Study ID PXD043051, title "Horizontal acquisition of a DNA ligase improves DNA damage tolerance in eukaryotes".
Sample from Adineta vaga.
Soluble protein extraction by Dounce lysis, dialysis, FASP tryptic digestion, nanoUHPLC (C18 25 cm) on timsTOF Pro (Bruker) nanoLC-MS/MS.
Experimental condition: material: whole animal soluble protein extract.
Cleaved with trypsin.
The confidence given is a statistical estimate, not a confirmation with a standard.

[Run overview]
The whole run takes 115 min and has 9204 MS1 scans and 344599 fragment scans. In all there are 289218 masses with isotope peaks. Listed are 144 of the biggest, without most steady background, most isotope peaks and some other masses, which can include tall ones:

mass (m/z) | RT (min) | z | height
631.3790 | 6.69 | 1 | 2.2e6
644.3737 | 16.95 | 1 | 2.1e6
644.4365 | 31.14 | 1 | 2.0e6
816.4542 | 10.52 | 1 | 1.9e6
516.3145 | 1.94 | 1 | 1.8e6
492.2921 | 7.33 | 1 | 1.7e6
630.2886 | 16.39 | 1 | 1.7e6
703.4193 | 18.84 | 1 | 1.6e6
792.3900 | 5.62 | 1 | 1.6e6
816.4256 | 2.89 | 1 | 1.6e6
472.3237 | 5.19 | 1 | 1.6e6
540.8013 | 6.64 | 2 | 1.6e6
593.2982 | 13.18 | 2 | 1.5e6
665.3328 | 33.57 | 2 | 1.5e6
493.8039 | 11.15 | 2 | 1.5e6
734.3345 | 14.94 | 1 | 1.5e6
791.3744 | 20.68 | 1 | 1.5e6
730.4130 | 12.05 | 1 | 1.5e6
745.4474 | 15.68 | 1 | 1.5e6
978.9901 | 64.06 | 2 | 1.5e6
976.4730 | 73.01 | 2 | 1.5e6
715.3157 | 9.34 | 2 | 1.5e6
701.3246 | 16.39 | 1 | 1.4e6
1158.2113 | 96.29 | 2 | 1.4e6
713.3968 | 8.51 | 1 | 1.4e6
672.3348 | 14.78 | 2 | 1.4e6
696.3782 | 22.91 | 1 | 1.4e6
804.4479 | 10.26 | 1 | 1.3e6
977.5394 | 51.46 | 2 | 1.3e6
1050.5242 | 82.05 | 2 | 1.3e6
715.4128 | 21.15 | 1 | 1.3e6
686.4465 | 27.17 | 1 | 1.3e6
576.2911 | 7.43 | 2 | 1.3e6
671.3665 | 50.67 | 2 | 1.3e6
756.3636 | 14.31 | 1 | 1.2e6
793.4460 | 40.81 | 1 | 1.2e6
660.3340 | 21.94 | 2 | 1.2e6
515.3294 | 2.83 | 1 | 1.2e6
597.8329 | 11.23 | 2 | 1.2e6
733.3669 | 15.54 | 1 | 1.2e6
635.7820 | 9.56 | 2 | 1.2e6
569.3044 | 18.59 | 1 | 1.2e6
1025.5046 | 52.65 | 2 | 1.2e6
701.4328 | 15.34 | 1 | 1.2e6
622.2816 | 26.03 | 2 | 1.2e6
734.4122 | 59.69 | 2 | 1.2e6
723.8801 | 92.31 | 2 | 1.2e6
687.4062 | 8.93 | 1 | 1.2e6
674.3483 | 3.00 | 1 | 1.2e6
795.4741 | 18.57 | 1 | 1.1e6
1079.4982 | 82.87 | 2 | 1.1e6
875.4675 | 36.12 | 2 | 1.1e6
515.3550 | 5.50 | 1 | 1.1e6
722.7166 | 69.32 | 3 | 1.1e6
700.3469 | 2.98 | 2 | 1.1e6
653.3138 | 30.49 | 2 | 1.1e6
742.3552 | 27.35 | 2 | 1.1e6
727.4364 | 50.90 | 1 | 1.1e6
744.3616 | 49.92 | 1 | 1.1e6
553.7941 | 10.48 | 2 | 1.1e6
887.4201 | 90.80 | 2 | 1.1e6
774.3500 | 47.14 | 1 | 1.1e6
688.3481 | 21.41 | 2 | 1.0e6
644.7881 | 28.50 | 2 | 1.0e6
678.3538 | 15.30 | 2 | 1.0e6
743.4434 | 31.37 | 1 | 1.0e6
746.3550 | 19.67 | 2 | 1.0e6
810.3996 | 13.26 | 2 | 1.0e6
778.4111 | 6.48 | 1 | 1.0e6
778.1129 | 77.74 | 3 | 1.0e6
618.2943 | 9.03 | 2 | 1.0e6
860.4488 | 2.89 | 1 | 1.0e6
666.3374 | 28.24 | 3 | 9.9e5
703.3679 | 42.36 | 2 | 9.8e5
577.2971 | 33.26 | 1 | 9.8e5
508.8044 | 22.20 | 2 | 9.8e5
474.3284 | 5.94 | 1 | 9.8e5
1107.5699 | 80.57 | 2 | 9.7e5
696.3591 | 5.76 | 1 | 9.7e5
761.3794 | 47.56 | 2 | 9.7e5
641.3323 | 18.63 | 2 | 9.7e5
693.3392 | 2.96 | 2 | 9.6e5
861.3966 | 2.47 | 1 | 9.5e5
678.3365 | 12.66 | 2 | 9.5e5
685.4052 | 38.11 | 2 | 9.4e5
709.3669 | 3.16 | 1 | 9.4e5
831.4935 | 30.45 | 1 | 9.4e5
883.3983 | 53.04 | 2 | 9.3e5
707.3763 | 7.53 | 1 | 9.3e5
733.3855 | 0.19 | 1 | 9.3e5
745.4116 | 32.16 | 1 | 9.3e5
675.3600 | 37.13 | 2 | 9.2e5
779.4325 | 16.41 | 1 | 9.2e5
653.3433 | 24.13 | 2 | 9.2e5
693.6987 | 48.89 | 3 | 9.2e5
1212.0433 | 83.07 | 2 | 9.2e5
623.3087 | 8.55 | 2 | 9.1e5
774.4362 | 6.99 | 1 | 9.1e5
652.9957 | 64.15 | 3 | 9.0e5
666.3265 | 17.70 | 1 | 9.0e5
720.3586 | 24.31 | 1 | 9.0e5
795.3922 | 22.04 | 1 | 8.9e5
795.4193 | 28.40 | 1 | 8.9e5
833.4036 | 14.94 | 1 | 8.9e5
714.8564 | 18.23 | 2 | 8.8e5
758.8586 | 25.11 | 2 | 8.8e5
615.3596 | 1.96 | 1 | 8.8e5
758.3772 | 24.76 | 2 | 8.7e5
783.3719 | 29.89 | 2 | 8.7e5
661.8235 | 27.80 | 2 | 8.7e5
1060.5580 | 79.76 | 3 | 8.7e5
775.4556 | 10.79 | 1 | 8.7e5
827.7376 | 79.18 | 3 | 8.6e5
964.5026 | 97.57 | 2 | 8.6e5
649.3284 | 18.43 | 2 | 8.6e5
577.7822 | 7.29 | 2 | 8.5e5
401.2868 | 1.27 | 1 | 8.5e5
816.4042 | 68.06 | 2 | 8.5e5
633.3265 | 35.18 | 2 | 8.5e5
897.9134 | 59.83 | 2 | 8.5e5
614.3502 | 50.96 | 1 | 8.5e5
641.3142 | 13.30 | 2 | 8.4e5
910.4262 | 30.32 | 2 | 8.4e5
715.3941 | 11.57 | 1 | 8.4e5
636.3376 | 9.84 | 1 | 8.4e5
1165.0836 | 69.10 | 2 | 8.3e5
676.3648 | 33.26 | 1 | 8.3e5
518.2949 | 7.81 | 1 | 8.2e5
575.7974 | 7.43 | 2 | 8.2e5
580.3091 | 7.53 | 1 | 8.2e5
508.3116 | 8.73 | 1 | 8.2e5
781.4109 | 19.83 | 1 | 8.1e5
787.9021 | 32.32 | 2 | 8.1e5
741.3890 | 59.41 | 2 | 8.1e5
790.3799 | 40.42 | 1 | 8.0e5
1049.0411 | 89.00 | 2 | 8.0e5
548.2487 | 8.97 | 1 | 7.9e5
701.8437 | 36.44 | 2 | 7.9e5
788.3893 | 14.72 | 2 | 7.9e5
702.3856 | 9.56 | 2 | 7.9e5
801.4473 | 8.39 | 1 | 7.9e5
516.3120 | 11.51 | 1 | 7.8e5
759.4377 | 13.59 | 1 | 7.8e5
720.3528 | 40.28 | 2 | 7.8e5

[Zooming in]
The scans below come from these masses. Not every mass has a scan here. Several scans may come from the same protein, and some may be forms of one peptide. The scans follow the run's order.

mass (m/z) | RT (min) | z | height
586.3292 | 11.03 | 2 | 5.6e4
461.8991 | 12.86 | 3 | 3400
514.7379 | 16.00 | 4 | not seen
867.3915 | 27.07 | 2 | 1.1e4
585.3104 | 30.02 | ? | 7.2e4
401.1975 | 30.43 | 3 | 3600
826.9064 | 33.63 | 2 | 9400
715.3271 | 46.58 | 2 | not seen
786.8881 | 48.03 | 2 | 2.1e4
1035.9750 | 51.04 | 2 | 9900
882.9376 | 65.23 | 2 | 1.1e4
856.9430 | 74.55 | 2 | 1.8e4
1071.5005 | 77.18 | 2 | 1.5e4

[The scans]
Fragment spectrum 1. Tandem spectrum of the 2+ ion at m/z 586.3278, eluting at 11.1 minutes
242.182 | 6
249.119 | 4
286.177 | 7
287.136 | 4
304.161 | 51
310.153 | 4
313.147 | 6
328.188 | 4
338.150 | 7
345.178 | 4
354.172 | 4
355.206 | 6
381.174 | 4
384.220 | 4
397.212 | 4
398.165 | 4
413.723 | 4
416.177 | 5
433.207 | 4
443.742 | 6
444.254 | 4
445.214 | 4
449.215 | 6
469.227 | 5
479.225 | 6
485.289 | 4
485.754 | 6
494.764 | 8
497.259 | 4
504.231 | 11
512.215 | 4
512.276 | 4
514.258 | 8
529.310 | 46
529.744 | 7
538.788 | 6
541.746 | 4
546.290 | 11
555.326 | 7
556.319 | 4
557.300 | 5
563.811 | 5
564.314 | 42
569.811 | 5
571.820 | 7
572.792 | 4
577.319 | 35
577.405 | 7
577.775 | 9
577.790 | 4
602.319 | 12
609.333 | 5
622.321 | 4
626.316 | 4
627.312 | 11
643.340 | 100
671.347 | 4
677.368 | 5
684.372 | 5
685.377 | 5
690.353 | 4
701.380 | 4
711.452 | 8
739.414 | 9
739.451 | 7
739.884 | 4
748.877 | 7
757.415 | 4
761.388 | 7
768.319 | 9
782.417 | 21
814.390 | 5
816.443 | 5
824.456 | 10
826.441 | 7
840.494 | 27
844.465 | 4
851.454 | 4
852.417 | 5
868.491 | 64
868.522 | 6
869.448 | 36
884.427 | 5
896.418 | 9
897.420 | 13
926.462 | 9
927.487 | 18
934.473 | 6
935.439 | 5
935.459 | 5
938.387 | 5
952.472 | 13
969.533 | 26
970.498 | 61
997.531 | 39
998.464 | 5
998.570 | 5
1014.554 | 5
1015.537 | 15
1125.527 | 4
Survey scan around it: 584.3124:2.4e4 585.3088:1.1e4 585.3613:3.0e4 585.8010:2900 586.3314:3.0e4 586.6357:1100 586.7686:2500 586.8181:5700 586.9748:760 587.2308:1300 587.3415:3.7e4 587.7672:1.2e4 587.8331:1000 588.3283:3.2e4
Top hit: AITSRPIEER
Reliability: firm
Assignments: 304.161 [y_2]; 433.207 [y_3]; 546.290 [y_4]; 643.340 [y_5]; 443.742 [y_7(2+)]; 286.177 [b_3]; 529.310 [b_5]; 739.451 [b_7]; 868.491 [b_8]; 997.531 [b_9]; 287.136 [y_2-17]; 416.177 [y_3-17]; 626.316 [y_5-17]; 782.417 [y_6-17]; 869.448 [y_7-17]; 970.498 [y_8-17]; 485.754 [y_8-17(2+)]; 609.333 [b_6-17]; 851.454 [b_8-17]; 711.452 [a_7]; 840.494 [a_8]; 969.533 [a_9]; 577.319 [p-18(2+)]

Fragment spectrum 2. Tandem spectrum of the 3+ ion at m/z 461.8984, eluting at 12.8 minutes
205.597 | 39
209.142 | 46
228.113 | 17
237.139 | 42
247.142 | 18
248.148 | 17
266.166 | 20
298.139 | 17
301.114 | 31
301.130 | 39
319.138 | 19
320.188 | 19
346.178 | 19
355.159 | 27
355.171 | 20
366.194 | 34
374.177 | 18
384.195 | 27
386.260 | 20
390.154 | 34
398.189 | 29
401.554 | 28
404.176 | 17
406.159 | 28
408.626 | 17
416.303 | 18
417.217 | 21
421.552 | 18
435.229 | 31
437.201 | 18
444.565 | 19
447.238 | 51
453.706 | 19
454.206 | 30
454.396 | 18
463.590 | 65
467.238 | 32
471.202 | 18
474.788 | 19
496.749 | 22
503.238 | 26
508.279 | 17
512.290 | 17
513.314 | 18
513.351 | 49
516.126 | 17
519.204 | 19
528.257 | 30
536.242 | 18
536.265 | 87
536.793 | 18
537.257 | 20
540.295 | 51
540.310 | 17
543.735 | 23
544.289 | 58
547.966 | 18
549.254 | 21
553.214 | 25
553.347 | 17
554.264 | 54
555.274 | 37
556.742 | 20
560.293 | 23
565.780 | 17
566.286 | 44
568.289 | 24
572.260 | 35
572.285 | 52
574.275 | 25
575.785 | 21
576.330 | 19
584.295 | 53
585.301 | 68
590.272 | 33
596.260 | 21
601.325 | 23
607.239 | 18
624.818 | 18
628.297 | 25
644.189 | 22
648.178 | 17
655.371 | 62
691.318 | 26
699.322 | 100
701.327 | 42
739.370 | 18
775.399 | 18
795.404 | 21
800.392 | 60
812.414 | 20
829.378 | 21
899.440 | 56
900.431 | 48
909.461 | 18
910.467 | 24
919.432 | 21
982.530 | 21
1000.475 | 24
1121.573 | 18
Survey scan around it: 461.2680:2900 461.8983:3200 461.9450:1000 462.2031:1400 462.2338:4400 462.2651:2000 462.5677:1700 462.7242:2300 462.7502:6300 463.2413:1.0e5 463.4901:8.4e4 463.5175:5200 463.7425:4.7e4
Top hit: HVFTSIDHHYK
Reliability: firm
Assignments: 447.238 [y_3]; 584.295 [y_4]; 699.322 [y_5]; 812.414 [y_6]; 899.440 [y_7]; 1000.475 [y_8]; 574.275 [y_9(2+)]; 237.139 [b_2]; 572.285 [b_5]; 800.392 [b_7]; 566.286 [y_4-18]; 398.189 [y_6-17(2+)]; 366.194 [b_3-18]; 467.238 [b_4-18]; 554.264 [b_5-18]; 919.432 [b_8-18]; 209.142 [a_2]; 544.289 [a_5]; 390.154 [int DHH]; 503.238 [int IDHH]; 553.214 [int DHHY]

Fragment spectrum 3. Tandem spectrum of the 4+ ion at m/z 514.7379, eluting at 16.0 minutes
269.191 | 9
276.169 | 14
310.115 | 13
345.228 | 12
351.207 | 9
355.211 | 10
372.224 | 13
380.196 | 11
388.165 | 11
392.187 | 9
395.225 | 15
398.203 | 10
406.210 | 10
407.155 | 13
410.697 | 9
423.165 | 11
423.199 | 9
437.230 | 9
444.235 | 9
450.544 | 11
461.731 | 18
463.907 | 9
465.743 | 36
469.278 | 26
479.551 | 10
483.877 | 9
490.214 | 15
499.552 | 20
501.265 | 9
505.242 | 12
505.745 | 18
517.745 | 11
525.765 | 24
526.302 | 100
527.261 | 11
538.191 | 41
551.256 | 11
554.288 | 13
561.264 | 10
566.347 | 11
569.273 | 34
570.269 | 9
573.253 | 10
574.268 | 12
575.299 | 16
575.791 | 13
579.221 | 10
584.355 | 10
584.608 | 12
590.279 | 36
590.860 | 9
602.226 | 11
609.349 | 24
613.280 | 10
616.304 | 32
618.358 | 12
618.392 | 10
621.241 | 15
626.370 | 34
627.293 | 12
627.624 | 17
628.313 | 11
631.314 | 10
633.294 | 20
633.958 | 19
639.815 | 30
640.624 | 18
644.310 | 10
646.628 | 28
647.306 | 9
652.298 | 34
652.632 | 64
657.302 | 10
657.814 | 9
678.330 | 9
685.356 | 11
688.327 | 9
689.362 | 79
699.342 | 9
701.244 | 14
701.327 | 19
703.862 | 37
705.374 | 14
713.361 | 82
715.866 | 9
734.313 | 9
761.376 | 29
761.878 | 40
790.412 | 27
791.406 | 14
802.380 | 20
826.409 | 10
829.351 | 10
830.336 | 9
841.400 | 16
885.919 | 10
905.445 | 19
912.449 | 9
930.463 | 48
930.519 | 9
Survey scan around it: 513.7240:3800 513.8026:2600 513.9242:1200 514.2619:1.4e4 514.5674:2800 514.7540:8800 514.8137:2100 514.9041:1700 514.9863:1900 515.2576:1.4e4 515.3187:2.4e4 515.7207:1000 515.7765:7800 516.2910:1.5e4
Top hit: no confident match

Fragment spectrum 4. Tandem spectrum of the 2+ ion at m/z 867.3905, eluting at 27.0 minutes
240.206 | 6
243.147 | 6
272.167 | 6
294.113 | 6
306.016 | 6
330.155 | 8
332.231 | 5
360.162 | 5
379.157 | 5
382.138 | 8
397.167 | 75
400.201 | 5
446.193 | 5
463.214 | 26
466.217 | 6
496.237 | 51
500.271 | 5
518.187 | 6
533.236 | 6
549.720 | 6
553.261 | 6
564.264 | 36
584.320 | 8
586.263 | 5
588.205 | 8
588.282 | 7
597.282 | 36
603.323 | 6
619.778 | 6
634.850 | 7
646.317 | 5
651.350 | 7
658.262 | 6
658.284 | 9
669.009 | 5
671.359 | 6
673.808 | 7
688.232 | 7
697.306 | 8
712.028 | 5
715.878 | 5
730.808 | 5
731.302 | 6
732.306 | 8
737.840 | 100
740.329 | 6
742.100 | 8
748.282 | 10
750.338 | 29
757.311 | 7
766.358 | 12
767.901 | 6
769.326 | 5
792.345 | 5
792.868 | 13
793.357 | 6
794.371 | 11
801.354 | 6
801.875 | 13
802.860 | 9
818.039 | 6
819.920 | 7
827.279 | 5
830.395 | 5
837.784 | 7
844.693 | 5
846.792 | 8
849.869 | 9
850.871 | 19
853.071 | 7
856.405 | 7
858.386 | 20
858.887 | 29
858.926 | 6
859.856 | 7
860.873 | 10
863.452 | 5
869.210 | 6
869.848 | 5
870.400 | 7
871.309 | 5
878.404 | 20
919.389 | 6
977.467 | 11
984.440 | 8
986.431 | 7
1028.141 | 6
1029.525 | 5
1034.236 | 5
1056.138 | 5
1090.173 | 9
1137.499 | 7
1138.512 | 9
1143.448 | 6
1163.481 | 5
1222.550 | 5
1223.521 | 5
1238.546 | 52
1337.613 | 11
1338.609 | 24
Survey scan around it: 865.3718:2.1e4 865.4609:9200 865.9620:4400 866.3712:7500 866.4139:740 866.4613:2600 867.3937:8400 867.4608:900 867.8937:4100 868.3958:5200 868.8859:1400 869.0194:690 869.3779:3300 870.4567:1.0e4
Top hit: MQHISC(cam)VQWTSDNK
Reliability: firm
Assignments: 463.214 [y_4]; 564.264 [y_5]; 750.338 [y_6]; 878.404 [y_7]; 977.467 [y_8]; 1137.499 [y_9]; 1337.613 [y_11]; 737.840 [y_12(2+)]; 801.875 [y_13(2+)]; 397.167 [b_3]; 597.282 [b_5]; 757.311 [b_6]; 984.440 [b_8]; 243.147 [y_2-18]; 446.193 [y_4-17]; 792.868 [y_13-18(2+)]; 793.357 [y_13-17(2+)]; 379.157 [b_3-18]; 858.386 [p-18(2+)]; 858.887 [p-18(2+) iso1]; 1138.512 [y_9 iso1]

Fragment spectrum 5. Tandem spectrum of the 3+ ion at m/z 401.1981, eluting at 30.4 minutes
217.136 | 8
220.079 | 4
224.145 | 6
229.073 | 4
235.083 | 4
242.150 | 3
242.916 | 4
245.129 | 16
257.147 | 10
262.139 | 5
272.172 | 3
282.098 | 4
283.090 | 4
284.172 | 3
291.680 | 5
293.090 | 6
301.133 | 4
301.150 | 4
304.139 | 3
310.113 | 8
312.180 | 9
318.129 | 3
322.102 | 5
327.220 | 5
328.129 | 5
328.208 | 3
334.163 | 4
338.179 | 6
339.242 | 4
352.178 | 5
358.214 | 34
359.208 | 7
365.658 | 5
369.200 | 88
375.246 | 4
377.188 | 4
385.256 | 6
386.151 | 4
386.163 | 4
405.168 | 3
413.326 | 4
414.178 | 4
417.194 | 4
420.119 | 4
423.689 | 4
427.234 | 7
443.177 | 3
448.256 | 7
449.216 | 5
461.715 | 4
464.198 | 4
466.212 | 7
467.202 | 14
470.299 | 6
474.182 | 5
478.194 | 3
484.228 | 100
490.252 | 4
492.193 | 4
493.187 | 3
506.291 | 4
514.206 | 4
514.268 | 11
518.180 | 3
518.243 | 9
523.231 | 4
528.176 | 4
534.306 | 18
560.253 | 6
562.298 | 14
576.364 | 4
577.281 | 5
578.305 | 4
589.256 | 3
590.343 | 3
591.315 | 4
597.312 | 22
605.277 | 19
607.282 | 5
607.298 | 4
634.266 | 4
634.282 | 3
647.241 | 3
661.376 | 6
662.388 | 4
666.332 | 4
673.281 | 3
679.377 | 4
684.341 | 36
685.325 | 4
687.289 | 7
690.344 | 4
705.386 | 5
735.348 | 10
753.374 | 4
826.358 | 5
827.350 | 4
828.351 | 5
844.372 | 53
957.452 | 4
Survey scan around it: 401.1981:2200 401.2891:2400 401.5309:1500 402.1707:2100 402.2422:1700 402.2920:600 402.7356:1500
Top hit: PFIC(cam)SLDGHR
Reliability: firm
Assignments: 312.180 [y_2]; 369.200 [y_3]; 484.228 [y_4]; 597.312 [y_5]; 684.341 [y_6]; 844.372 [y_7]; 957.452 [y_8]; 245.129 [b_2]; 358.214 [b_3]; 518.243 [b_4]; 605.277 [b_5]; 352.178 [y_3-17]; 466.212 [y_4-18]; 467.202 [y_4-17]; 666.332 [y_6-18]; 334.163 [y_6-17(2+)]; 826.358 [y_7-18]; 827.350 [y_7-17]; 414.178 [y_7-17(2+)]; 217.136 [a_2]; 490.252 [a_4]; 577.281 [a_5]; 310.113 [int DGH]

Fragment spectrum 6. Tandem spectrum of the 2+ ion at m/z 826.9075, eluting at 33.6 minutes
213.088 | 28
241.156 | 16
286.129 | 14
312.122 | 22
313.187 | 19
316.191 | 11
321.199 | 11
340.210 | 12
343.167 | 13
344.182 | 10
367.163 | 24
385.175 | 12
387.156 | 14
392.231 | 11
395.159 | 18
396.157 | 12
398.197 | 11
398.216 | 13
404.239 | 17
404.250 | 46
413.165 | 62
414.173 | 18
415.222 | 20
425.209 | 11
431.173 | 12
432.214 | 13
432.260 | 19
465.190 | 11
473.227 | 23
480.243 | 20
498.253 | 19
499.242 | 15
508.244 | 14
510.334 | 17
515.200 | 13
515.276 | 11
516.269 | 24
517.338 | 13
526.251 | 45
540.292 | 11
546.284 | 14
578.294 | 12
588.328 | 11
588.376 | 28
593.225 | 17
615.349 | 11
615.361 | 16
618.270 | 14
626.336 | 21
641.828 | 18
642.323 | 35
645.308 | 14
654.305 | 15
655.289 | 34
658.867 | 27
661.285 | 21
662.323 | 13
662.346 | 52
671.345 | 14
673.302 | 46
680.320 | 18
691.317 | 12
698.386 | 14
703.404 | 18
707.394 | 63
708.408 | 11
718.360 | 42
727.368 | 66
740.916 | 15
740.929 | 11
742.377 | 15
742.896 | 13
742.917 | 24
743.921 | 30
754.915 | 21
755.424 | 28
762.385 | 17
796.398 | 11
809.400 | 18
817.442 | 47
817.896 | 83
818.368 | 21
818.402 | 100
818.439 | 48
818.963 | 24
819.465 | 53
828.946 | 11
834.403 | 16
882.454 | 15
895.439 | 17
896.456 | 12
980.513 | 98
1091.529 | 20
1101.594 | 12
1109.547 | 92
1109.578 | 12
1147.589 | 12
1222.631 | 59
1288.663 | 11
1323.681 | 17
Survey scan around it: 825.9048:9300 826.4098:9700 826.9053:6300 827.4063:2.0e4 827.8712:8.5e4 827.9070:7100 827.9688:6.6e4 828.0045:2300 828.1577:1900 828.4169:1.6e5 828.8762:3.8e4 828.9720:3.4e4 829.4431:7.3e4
Top hit: EAETLEYNDALKEK
Reliability: firm
Assignments: 404.250 [y_3]; 517.338 [y_4]; 588.376 [y_5]; 703.404 [y_6]; 817.442 [y_7]; 980.513 [y_8]; 1109.547 [y_9]; 1222.631 [y_10]; 1323.681 [y_11]; 662.346 [y_11(2+)]; 762.385 [y_13(2+)]; 431.173 [b_4]; 673.302 [b_6]; 1091.529 [y_9-18]; 718.360 [y_12-17(2+)]; 312.122 [b_3-18]; 413.165 [b_4-18]; 526.251 [b_5-18]; 655.289 [b_6-18]; 818.368 [b_7-18]; 680.320 [b_12-18(2+)]; 645.308 [a_6]; 817.896 [p-18(2+)]; 818.402 [p-17(2+)]; 344.182 [int ETL]; 415.222 [int AETL]; 473.227 [int ETLE]

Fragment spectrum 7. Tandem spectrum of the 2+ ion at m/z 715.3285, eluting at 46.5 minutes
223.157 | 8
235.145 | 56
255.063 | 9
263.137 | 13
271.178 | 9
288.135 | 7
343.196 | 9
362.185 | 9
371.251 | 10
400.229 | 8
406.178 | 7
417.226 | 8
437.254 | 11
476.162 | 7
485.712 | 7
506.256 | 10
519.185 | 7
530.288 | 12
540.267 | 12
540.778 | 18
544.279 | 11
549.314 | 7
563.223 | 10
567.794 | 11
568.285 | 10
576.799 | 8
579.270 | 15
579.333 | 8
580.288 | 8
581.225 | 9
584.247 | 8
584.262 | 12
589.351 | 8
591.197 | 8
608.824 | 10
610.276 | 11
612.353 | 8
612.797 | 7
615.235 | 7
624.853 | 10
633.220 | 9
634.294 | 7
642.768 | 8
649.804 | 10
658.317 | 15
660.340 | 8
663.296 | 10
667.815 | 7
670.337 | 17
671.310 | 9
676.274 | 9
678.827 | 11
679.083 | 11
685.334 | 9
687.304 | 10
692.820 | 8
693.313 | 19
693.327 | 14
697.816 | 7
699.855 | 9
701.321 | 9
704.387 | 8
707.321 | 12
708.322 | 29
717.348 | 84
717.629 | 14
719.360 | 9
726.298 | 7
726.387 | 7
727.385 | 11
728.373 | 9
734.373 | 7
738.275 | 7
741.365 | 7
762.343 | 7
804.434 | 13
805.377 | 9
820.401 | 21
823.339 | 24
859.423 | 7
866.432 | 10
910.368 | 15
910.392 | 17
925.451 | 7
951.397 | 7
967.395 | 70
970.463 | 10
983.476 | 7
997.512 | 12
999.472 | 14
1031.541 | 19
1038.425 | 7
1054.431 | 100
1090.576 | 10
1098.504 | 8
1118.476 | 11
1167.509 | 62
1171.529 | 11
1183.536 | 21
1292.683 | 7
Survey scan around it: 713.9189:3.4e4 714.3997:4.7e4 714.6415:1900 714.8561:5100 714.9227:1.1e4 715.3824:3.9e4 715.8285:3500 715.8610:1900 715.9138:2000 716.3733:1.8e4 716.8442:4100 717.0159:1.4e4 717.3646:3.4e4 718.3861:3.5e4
Top hit: YVISGSDEMC(cam)LR
Reliability: firm
Assignments: 579.270 [y_4]; 708.322 [y_5]; 823.339 [y_6]; 910.368 [y_7]; 967.395 [y_8]; 1054.431 [y_9]; 1167.509 [y_10]; 584.262 [y_10(2+)]; 263.137 [b_2]; 271.178 [y_2-17]; 235.145 [a_2]

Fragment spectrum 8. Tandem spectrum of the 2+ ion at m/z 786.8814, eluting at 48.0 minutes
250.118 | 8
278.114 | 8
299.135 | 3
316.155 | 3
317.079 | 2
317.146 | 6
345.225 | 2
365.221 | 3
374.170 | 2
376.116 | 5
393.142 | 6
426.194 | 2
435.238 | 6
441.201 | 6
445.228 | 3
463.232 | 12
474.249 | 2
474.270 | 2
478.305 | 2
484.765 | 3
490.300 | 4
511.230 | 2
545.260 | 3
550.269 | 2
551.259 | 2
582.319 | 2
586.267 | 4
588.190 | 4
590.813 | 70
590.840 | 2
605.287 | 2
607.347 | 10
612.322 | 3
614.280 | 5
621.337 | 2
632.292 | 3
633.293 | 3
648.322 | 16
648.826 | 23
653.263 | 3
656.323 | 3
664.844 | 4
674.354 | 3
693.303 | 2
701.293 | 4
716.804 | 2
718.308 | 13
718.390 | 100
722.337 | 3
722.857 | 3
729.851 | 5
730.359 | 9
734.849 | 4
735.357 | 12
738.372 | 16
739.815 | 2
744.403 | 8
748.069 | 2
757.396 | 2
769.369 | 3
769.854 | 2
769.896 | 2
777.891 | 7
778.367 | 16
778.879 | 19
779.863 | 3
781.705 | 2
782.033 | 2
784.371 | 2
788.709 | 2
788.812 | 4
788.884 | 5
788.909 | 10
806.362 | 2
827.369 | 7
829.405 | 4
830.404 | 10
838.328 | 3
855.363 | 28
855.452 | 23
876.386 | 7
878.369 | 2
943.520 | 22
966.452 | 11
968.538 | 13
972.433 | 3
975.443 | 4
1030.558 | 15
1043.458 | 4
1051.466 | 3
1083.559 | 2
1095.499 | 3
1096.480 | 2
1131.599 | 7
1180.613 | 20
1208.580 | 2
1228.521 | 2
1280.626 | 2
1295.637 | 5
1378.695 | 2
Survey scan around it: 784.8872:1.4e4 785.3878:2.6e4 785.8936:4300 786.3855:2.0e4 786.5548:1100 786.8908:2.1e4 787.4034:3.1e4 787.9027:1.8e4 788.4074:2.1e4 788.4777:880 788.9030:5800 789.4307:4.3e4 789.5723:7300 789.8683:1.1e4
Top hit: NYDPDLHPFEVAR
Reliability: firm
Assignments: 345.225 [y_3]; 474.270 [y_4]; 621.337 [y_5]; 718.390 [y_6]; 855.452 [y_7]; 968.538 [y_8]; 484.765 [y_8(2+)]; 1083.559 [y_9]; 1180.613 [y_10]; 590.813 [y_10(2+)]; 1295.637 [y_11]; 648.322 [y_11(2+)]; 729.851 [y_12(2+)]; 278.114 [b_2]; 393.142 [b_3]; 718.308 [b_6]; 855.363 [b_7]; 1228.521 [b_10]; 376.116 [b_3-17]; 588.190 [b_5-17]; 838.328 [b_7-17]; 250.118 [a_2]; 827.369 [a_7]; 778.367 [p-17(2+)]; 374.170 [int PFE]; 441.201 [int DPDL]; 463.232 [int PDLH]; 511.230 [int HPFE]; 648.826 [y_11(2+) iso1]

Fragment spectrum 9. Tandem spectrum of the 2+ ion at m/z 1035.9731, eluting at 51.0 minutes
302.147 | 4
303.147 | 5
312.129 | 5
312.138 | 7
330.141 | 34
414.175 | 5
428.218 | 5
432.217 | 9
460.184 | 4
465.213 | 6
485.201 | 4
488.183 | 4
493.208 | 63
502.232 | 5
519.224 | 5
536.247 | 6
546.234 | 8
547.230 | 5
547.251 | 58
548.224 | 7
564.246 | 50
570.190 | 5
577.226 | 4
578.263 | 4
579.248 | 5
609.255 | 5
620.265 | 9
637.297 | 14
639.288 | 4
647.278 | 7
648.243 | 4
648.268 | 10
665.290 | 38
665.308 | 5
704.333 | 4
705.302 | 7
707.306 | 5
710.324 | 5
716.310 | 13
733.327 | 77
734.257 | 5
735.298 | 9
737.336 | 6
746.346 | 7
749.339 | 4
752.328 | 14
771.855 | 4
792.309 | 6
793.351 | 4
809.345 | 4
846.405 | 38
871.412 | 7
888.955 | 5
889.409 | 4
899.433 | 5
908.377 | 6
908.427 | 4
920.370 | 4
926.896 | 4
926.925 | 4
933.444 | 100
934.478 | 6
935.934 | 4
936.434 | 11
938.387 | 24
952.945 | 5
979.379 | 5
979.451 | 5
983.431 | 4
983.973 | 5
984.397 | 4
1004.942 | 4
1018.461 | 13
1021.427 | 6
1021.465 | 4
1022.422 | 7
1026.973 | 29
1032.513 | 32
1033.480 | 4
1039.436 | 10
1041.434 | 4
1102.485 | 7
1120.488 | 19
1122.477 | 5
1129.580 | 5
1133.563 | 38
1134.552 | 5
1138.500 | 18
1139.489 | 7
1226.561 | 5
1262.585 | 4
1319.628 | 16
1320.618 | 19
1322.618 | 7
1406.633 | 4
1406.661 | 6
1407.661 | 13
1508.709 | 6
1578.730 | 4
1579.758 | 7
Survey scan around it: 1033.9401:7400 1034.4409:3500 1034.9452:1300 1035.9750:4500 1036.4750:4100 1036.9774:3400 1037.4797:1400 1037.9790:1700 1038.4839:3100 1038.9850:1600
Top hit: (cam)-SGQYATSGETVSLWDEQR
Reliability: fair
Assignments: 432.217 [y_3]; 547.251 [y_4]; 733.327 [y_5]; 846.405 [y_6]; 933.444 [y_7]; 1032.513 [y_8]; 1133.563 [y_9]; 1262.585 [y_10]; 1319.628 [y_11]; 1406.661 [y_12]; 1578.730 [y_14]; 871.412 [y_15(2+)]; 330.141 [b_3]; 493.208 [b_4]; 564.246 [b_5]; 665.290 [b_6]; 752.328 [b_7]; 809.345 [b_8]; 938.387 [b_9]; 1039.436 [b_10]; 1138.500 [b_11]; 716.310 [y_5-17]; 926.925 [y_16-17(2+)]; 312.129 [b_3-18]; 546.234 [b_5-18]; 647.278 [b_6-18]; 648.268 [b_6-17]; 735.298 [b_7-17]; 792.309 [b_8-17]; 920.370 [b_9-18]; 1021.427 [b_10-18]; 1022.422 [b_10-17]; 1120.488 [b_11-18]; 1320.618 [b_13-18]; 302.147 [a_3]; 465.213 [a_4]; 536.247 [a_5]; 637.297 [a_6]; 1026.973 [p-18(2+)]; 502.232 [int SLWD]

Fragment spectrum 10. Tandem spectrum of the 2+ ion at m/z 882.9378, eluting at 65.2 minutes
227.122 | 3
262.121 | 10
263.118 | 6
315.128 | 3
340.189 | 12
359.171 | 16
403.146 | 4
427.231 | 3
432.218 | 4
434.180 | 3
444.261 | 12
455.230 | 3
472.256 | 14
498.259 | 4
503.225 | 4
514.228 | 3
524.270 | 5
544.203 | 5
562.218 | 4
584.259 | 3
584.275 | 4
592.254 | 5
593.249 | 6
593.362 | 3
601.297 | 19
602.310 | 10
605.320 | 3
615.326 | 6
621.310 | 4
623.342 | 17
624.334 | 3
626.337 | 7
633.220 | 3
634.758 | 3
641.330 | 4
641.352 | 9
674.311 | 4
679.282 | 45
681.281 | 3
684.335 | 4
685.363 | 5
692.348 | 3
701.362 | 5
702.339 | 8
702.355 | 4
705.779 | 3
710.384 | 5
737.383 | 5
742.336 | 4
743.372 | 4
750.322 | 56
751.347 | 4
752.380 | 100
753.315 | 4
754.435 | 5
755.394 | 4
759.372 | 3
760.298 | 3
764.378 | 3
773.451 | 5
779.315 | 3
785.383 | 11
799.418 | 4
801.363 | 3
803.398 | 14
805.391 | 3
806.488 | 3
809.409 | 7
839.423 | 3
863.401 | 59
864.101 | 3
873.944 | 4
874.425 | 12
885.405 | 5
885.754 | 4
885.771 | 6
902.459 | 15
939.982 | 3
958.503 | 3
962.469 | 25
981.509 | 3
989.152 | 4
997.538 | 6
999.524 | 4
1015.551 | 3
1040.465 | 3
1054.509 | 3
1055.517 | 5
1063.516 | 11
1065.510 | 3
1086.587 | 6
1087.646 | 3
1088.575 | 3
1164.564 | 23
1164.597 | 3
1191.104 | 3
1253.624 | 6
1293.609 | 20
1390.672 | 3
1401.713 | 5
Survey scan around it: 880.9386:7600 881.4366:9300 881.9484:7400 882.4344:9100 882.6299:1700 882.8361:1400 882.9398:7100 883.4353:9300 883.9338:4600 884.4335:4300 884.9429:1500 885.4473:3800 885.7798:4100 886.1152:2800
Top hit: FNPIETTVLASC(cam)AADR
Reliability: firm
Assignments: 432.218 [y_4]; 592.254 [y_5]; 679.282 [y_6]; 750.322 [y_7]; 863.401 [y_8]; 962.469 [y_9]; 1063.516 [y_10]; 1164.564 [y_11]; 1293.609 [y_12]; 752.380 [y_14(2+)]; 809.409 [y_15(2+)]; 262.121 [b_2]; 359.171 [b_3]; 472.256 [b_4]; 601.297 [b_5]; 702.339 [b_6]; 803.398 [b_7]; 902.459 [b_8]; 1015.551 [b_9]; 1086.587 [b_10]; 743.372 [y_14-18(2+)]; 455.230 [b_4-17]; 584.275 [b_5-17]; 684.335 [b_6-18]; 785.383 [b_7-18]; 997.538 [b_9-18]; 444.261 [a_4]; 873.944 [p-18(2+)]; 874.425 [p-17(2+)]; 340.189 [int PIE]; 641.352 [int PIETTV]

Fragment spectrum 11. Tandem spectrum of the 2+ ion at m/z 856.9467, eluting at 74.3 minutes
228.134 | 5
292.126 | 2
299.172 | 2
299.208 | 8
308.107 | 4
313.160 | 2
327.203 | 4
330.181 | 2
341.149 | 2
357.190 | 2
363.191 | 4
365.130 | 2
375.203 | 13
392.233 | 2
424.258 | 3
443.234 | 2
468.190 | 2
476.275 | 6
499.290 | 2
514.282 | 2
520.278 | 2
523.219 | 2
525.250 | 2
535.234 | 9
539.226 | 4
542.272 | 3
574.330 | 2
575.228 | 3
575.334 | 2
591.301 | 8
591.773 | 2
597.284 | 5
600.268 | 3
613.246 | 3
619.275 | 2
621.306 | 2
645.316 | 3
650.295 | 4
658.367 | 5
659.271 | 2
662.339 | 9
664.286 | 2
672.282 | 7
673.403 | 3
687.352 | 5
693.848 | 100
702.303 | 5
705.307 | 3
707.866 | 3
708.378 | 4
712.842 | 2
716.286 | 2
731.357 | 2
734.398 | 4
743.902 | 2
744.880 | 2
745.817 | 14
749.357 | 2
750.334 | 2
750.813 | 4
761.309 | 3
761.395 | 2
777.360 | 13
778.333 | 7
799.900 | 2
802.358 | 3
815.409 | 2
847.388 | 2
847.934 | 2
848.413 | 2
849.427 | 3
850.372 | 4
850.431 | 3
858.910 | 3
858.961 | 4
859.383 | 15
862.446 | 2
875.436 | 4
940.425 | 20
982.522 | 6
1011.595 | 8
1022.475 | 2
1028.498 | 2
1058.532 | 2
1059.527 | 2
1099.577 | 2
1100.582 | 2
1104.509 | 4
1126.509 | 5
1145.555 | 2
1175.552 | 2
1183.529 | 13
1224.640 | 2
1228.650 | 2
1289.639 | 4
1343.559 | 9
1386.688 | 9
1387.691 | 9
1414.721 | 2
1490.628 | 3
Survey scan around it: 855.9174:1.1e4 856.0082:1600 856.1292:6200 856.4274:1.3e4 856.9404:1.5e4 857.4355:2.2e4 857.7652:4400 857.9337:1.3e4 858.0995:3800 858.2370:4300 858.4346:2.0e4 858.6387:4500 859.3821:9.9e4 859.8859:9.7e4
Top hit: GLGVPPGLC(cam)LVC(cam)VSER
Reliability: good
Assignments: 650.295 [y_5]; 749.357 [y_6]; 862.446 [y_7]; 1022.475 [y_8]; 1289.639 [y_11]; 645.316 [y_11(2+)]; 1386.688 [y_12]; 693.848 [y_12(2+)]; 228.134 [b_3]; 327.203 [b_4]; 424.258 [b_5]; 731.357 [y_6-18]; 1175.552 [y_10-17]; 673.403 [b_8-18]; 299.208 [a_4]; 847.934 [p-18(2+)]; 525.250 [int PPGLC(cam)]; 1387.691 [y_12 iso1]

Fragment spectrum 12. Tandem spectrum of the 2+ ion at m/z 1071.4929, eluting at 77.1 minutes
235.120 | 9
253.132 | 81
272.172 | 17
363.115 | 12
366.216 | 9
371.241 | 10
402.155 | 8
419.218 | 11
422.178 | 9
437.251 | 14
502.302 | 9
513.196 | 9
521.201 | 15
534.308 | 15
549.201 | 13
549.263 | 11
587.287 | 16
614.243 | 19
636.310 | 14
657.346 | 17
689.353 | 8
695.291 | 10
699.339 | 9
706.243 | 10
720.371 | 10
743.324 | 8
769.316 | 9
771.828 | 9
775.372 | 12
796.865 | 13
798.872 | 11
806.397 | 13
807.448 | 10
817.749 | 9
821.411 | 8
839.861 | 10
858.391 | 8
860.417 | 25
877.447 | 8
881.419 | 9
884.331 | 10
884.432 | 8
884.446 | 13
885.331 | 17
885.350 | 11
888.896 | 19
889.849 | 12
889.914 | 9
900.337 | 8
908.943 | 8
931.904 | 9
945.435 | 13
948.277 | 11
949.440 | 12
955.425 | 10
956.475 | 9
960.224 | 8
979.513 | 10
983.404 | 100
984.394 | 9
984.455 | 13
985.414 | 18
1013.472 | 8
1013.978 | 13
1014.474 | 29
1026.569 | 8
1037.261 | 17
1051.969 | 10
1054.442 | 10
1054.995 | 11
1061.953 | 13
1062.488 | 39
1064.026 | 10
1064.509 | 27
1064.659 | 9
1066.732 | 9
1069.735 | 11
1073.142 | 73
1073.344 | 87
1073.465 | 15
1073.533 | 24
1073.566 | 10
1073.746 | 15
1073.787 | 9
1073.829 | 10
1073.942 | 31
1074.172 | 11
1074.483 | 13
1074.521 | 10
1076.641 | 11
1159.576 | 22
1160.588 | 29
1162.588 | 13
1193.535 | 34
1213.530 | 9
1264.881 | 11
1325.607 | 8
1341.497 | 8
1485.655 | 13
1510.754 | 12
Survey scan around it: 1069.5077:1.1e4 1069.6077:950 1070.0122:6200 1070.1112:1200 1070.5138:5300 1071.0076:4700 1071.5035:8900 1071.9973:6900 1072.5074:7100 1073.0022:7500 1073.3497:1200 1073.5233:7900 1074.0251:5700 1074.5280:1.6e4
Top hit: unknown

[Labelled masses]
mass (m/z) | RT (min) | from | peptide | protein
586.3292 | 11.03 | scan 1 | AITSRPIEER | Alanine--glyoxylate aminotransferase (A0A815HPW3)
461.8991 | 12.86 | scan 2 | HVFTSIDHHYK | DDB1- and CUL4-associated factor 13 (A0A813TV49)
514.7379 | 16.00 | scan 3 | unknown | -
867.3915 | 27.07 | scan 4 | MQHISC(cam)VQWTSDNK | DDB1- and CUL4-associated factor 13 (A0A813TV49)
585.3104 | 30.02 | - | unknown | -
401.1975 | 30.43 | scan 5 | PFIC(cam)SLDGHR | DDB1- and CUL4-associated factor 13 (A0A813TV49)
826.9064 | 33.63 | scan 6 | EAETLEYNDALKEK | DDB1- and CUL4-associated factor 13 (A0A813TV49)
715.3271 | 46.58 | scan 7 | YVISGSDEMC(cam)LR | DDB1- and CUL4-associated factor 13 (A0A813TV49)
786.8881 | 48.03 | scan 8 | NYDPDLHPFEVAR | DDB1- and CUL4-associated factor 13 (A0A813TV49)
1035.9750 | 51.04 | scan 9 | (cam)-SGQYATSGETVSLWDEQR (uncertain) | DDB1- and CUL4-associated factor 13 (A0A813TV49), if the peptide is right
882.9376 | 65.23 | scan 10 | FNPIETTVLASC(cam)AADR | a variant or close relative of DDB1- and CUL4-associated factor 13 (A0A813TV49)
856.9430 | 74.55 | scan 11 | GLGVPPGLC(cam)LVC(cam)VSER | Alanine--glyoxylate aminotransferase (A0A815HPW3)
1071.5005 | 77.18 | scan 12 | unknown | -

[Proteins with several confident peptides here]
- Scans 1 and 11: 2 peptides of Alanine--glyoxylate aminotransferase (BJG266_LOCUS35271, A0A815HPW3, Adineta steineri). These scans cover residues 198-213 and 267-276 of its 388 residues.
- Scans 2, 4, 5, 6, 7, 8 and 10: 7 peptides of DDB1- and CUL4-associated factor 13 (QVE165_LOCUS4916, A0A813TV49, Adineta steineri) or of its close relatives. Scan 9 may belong here too.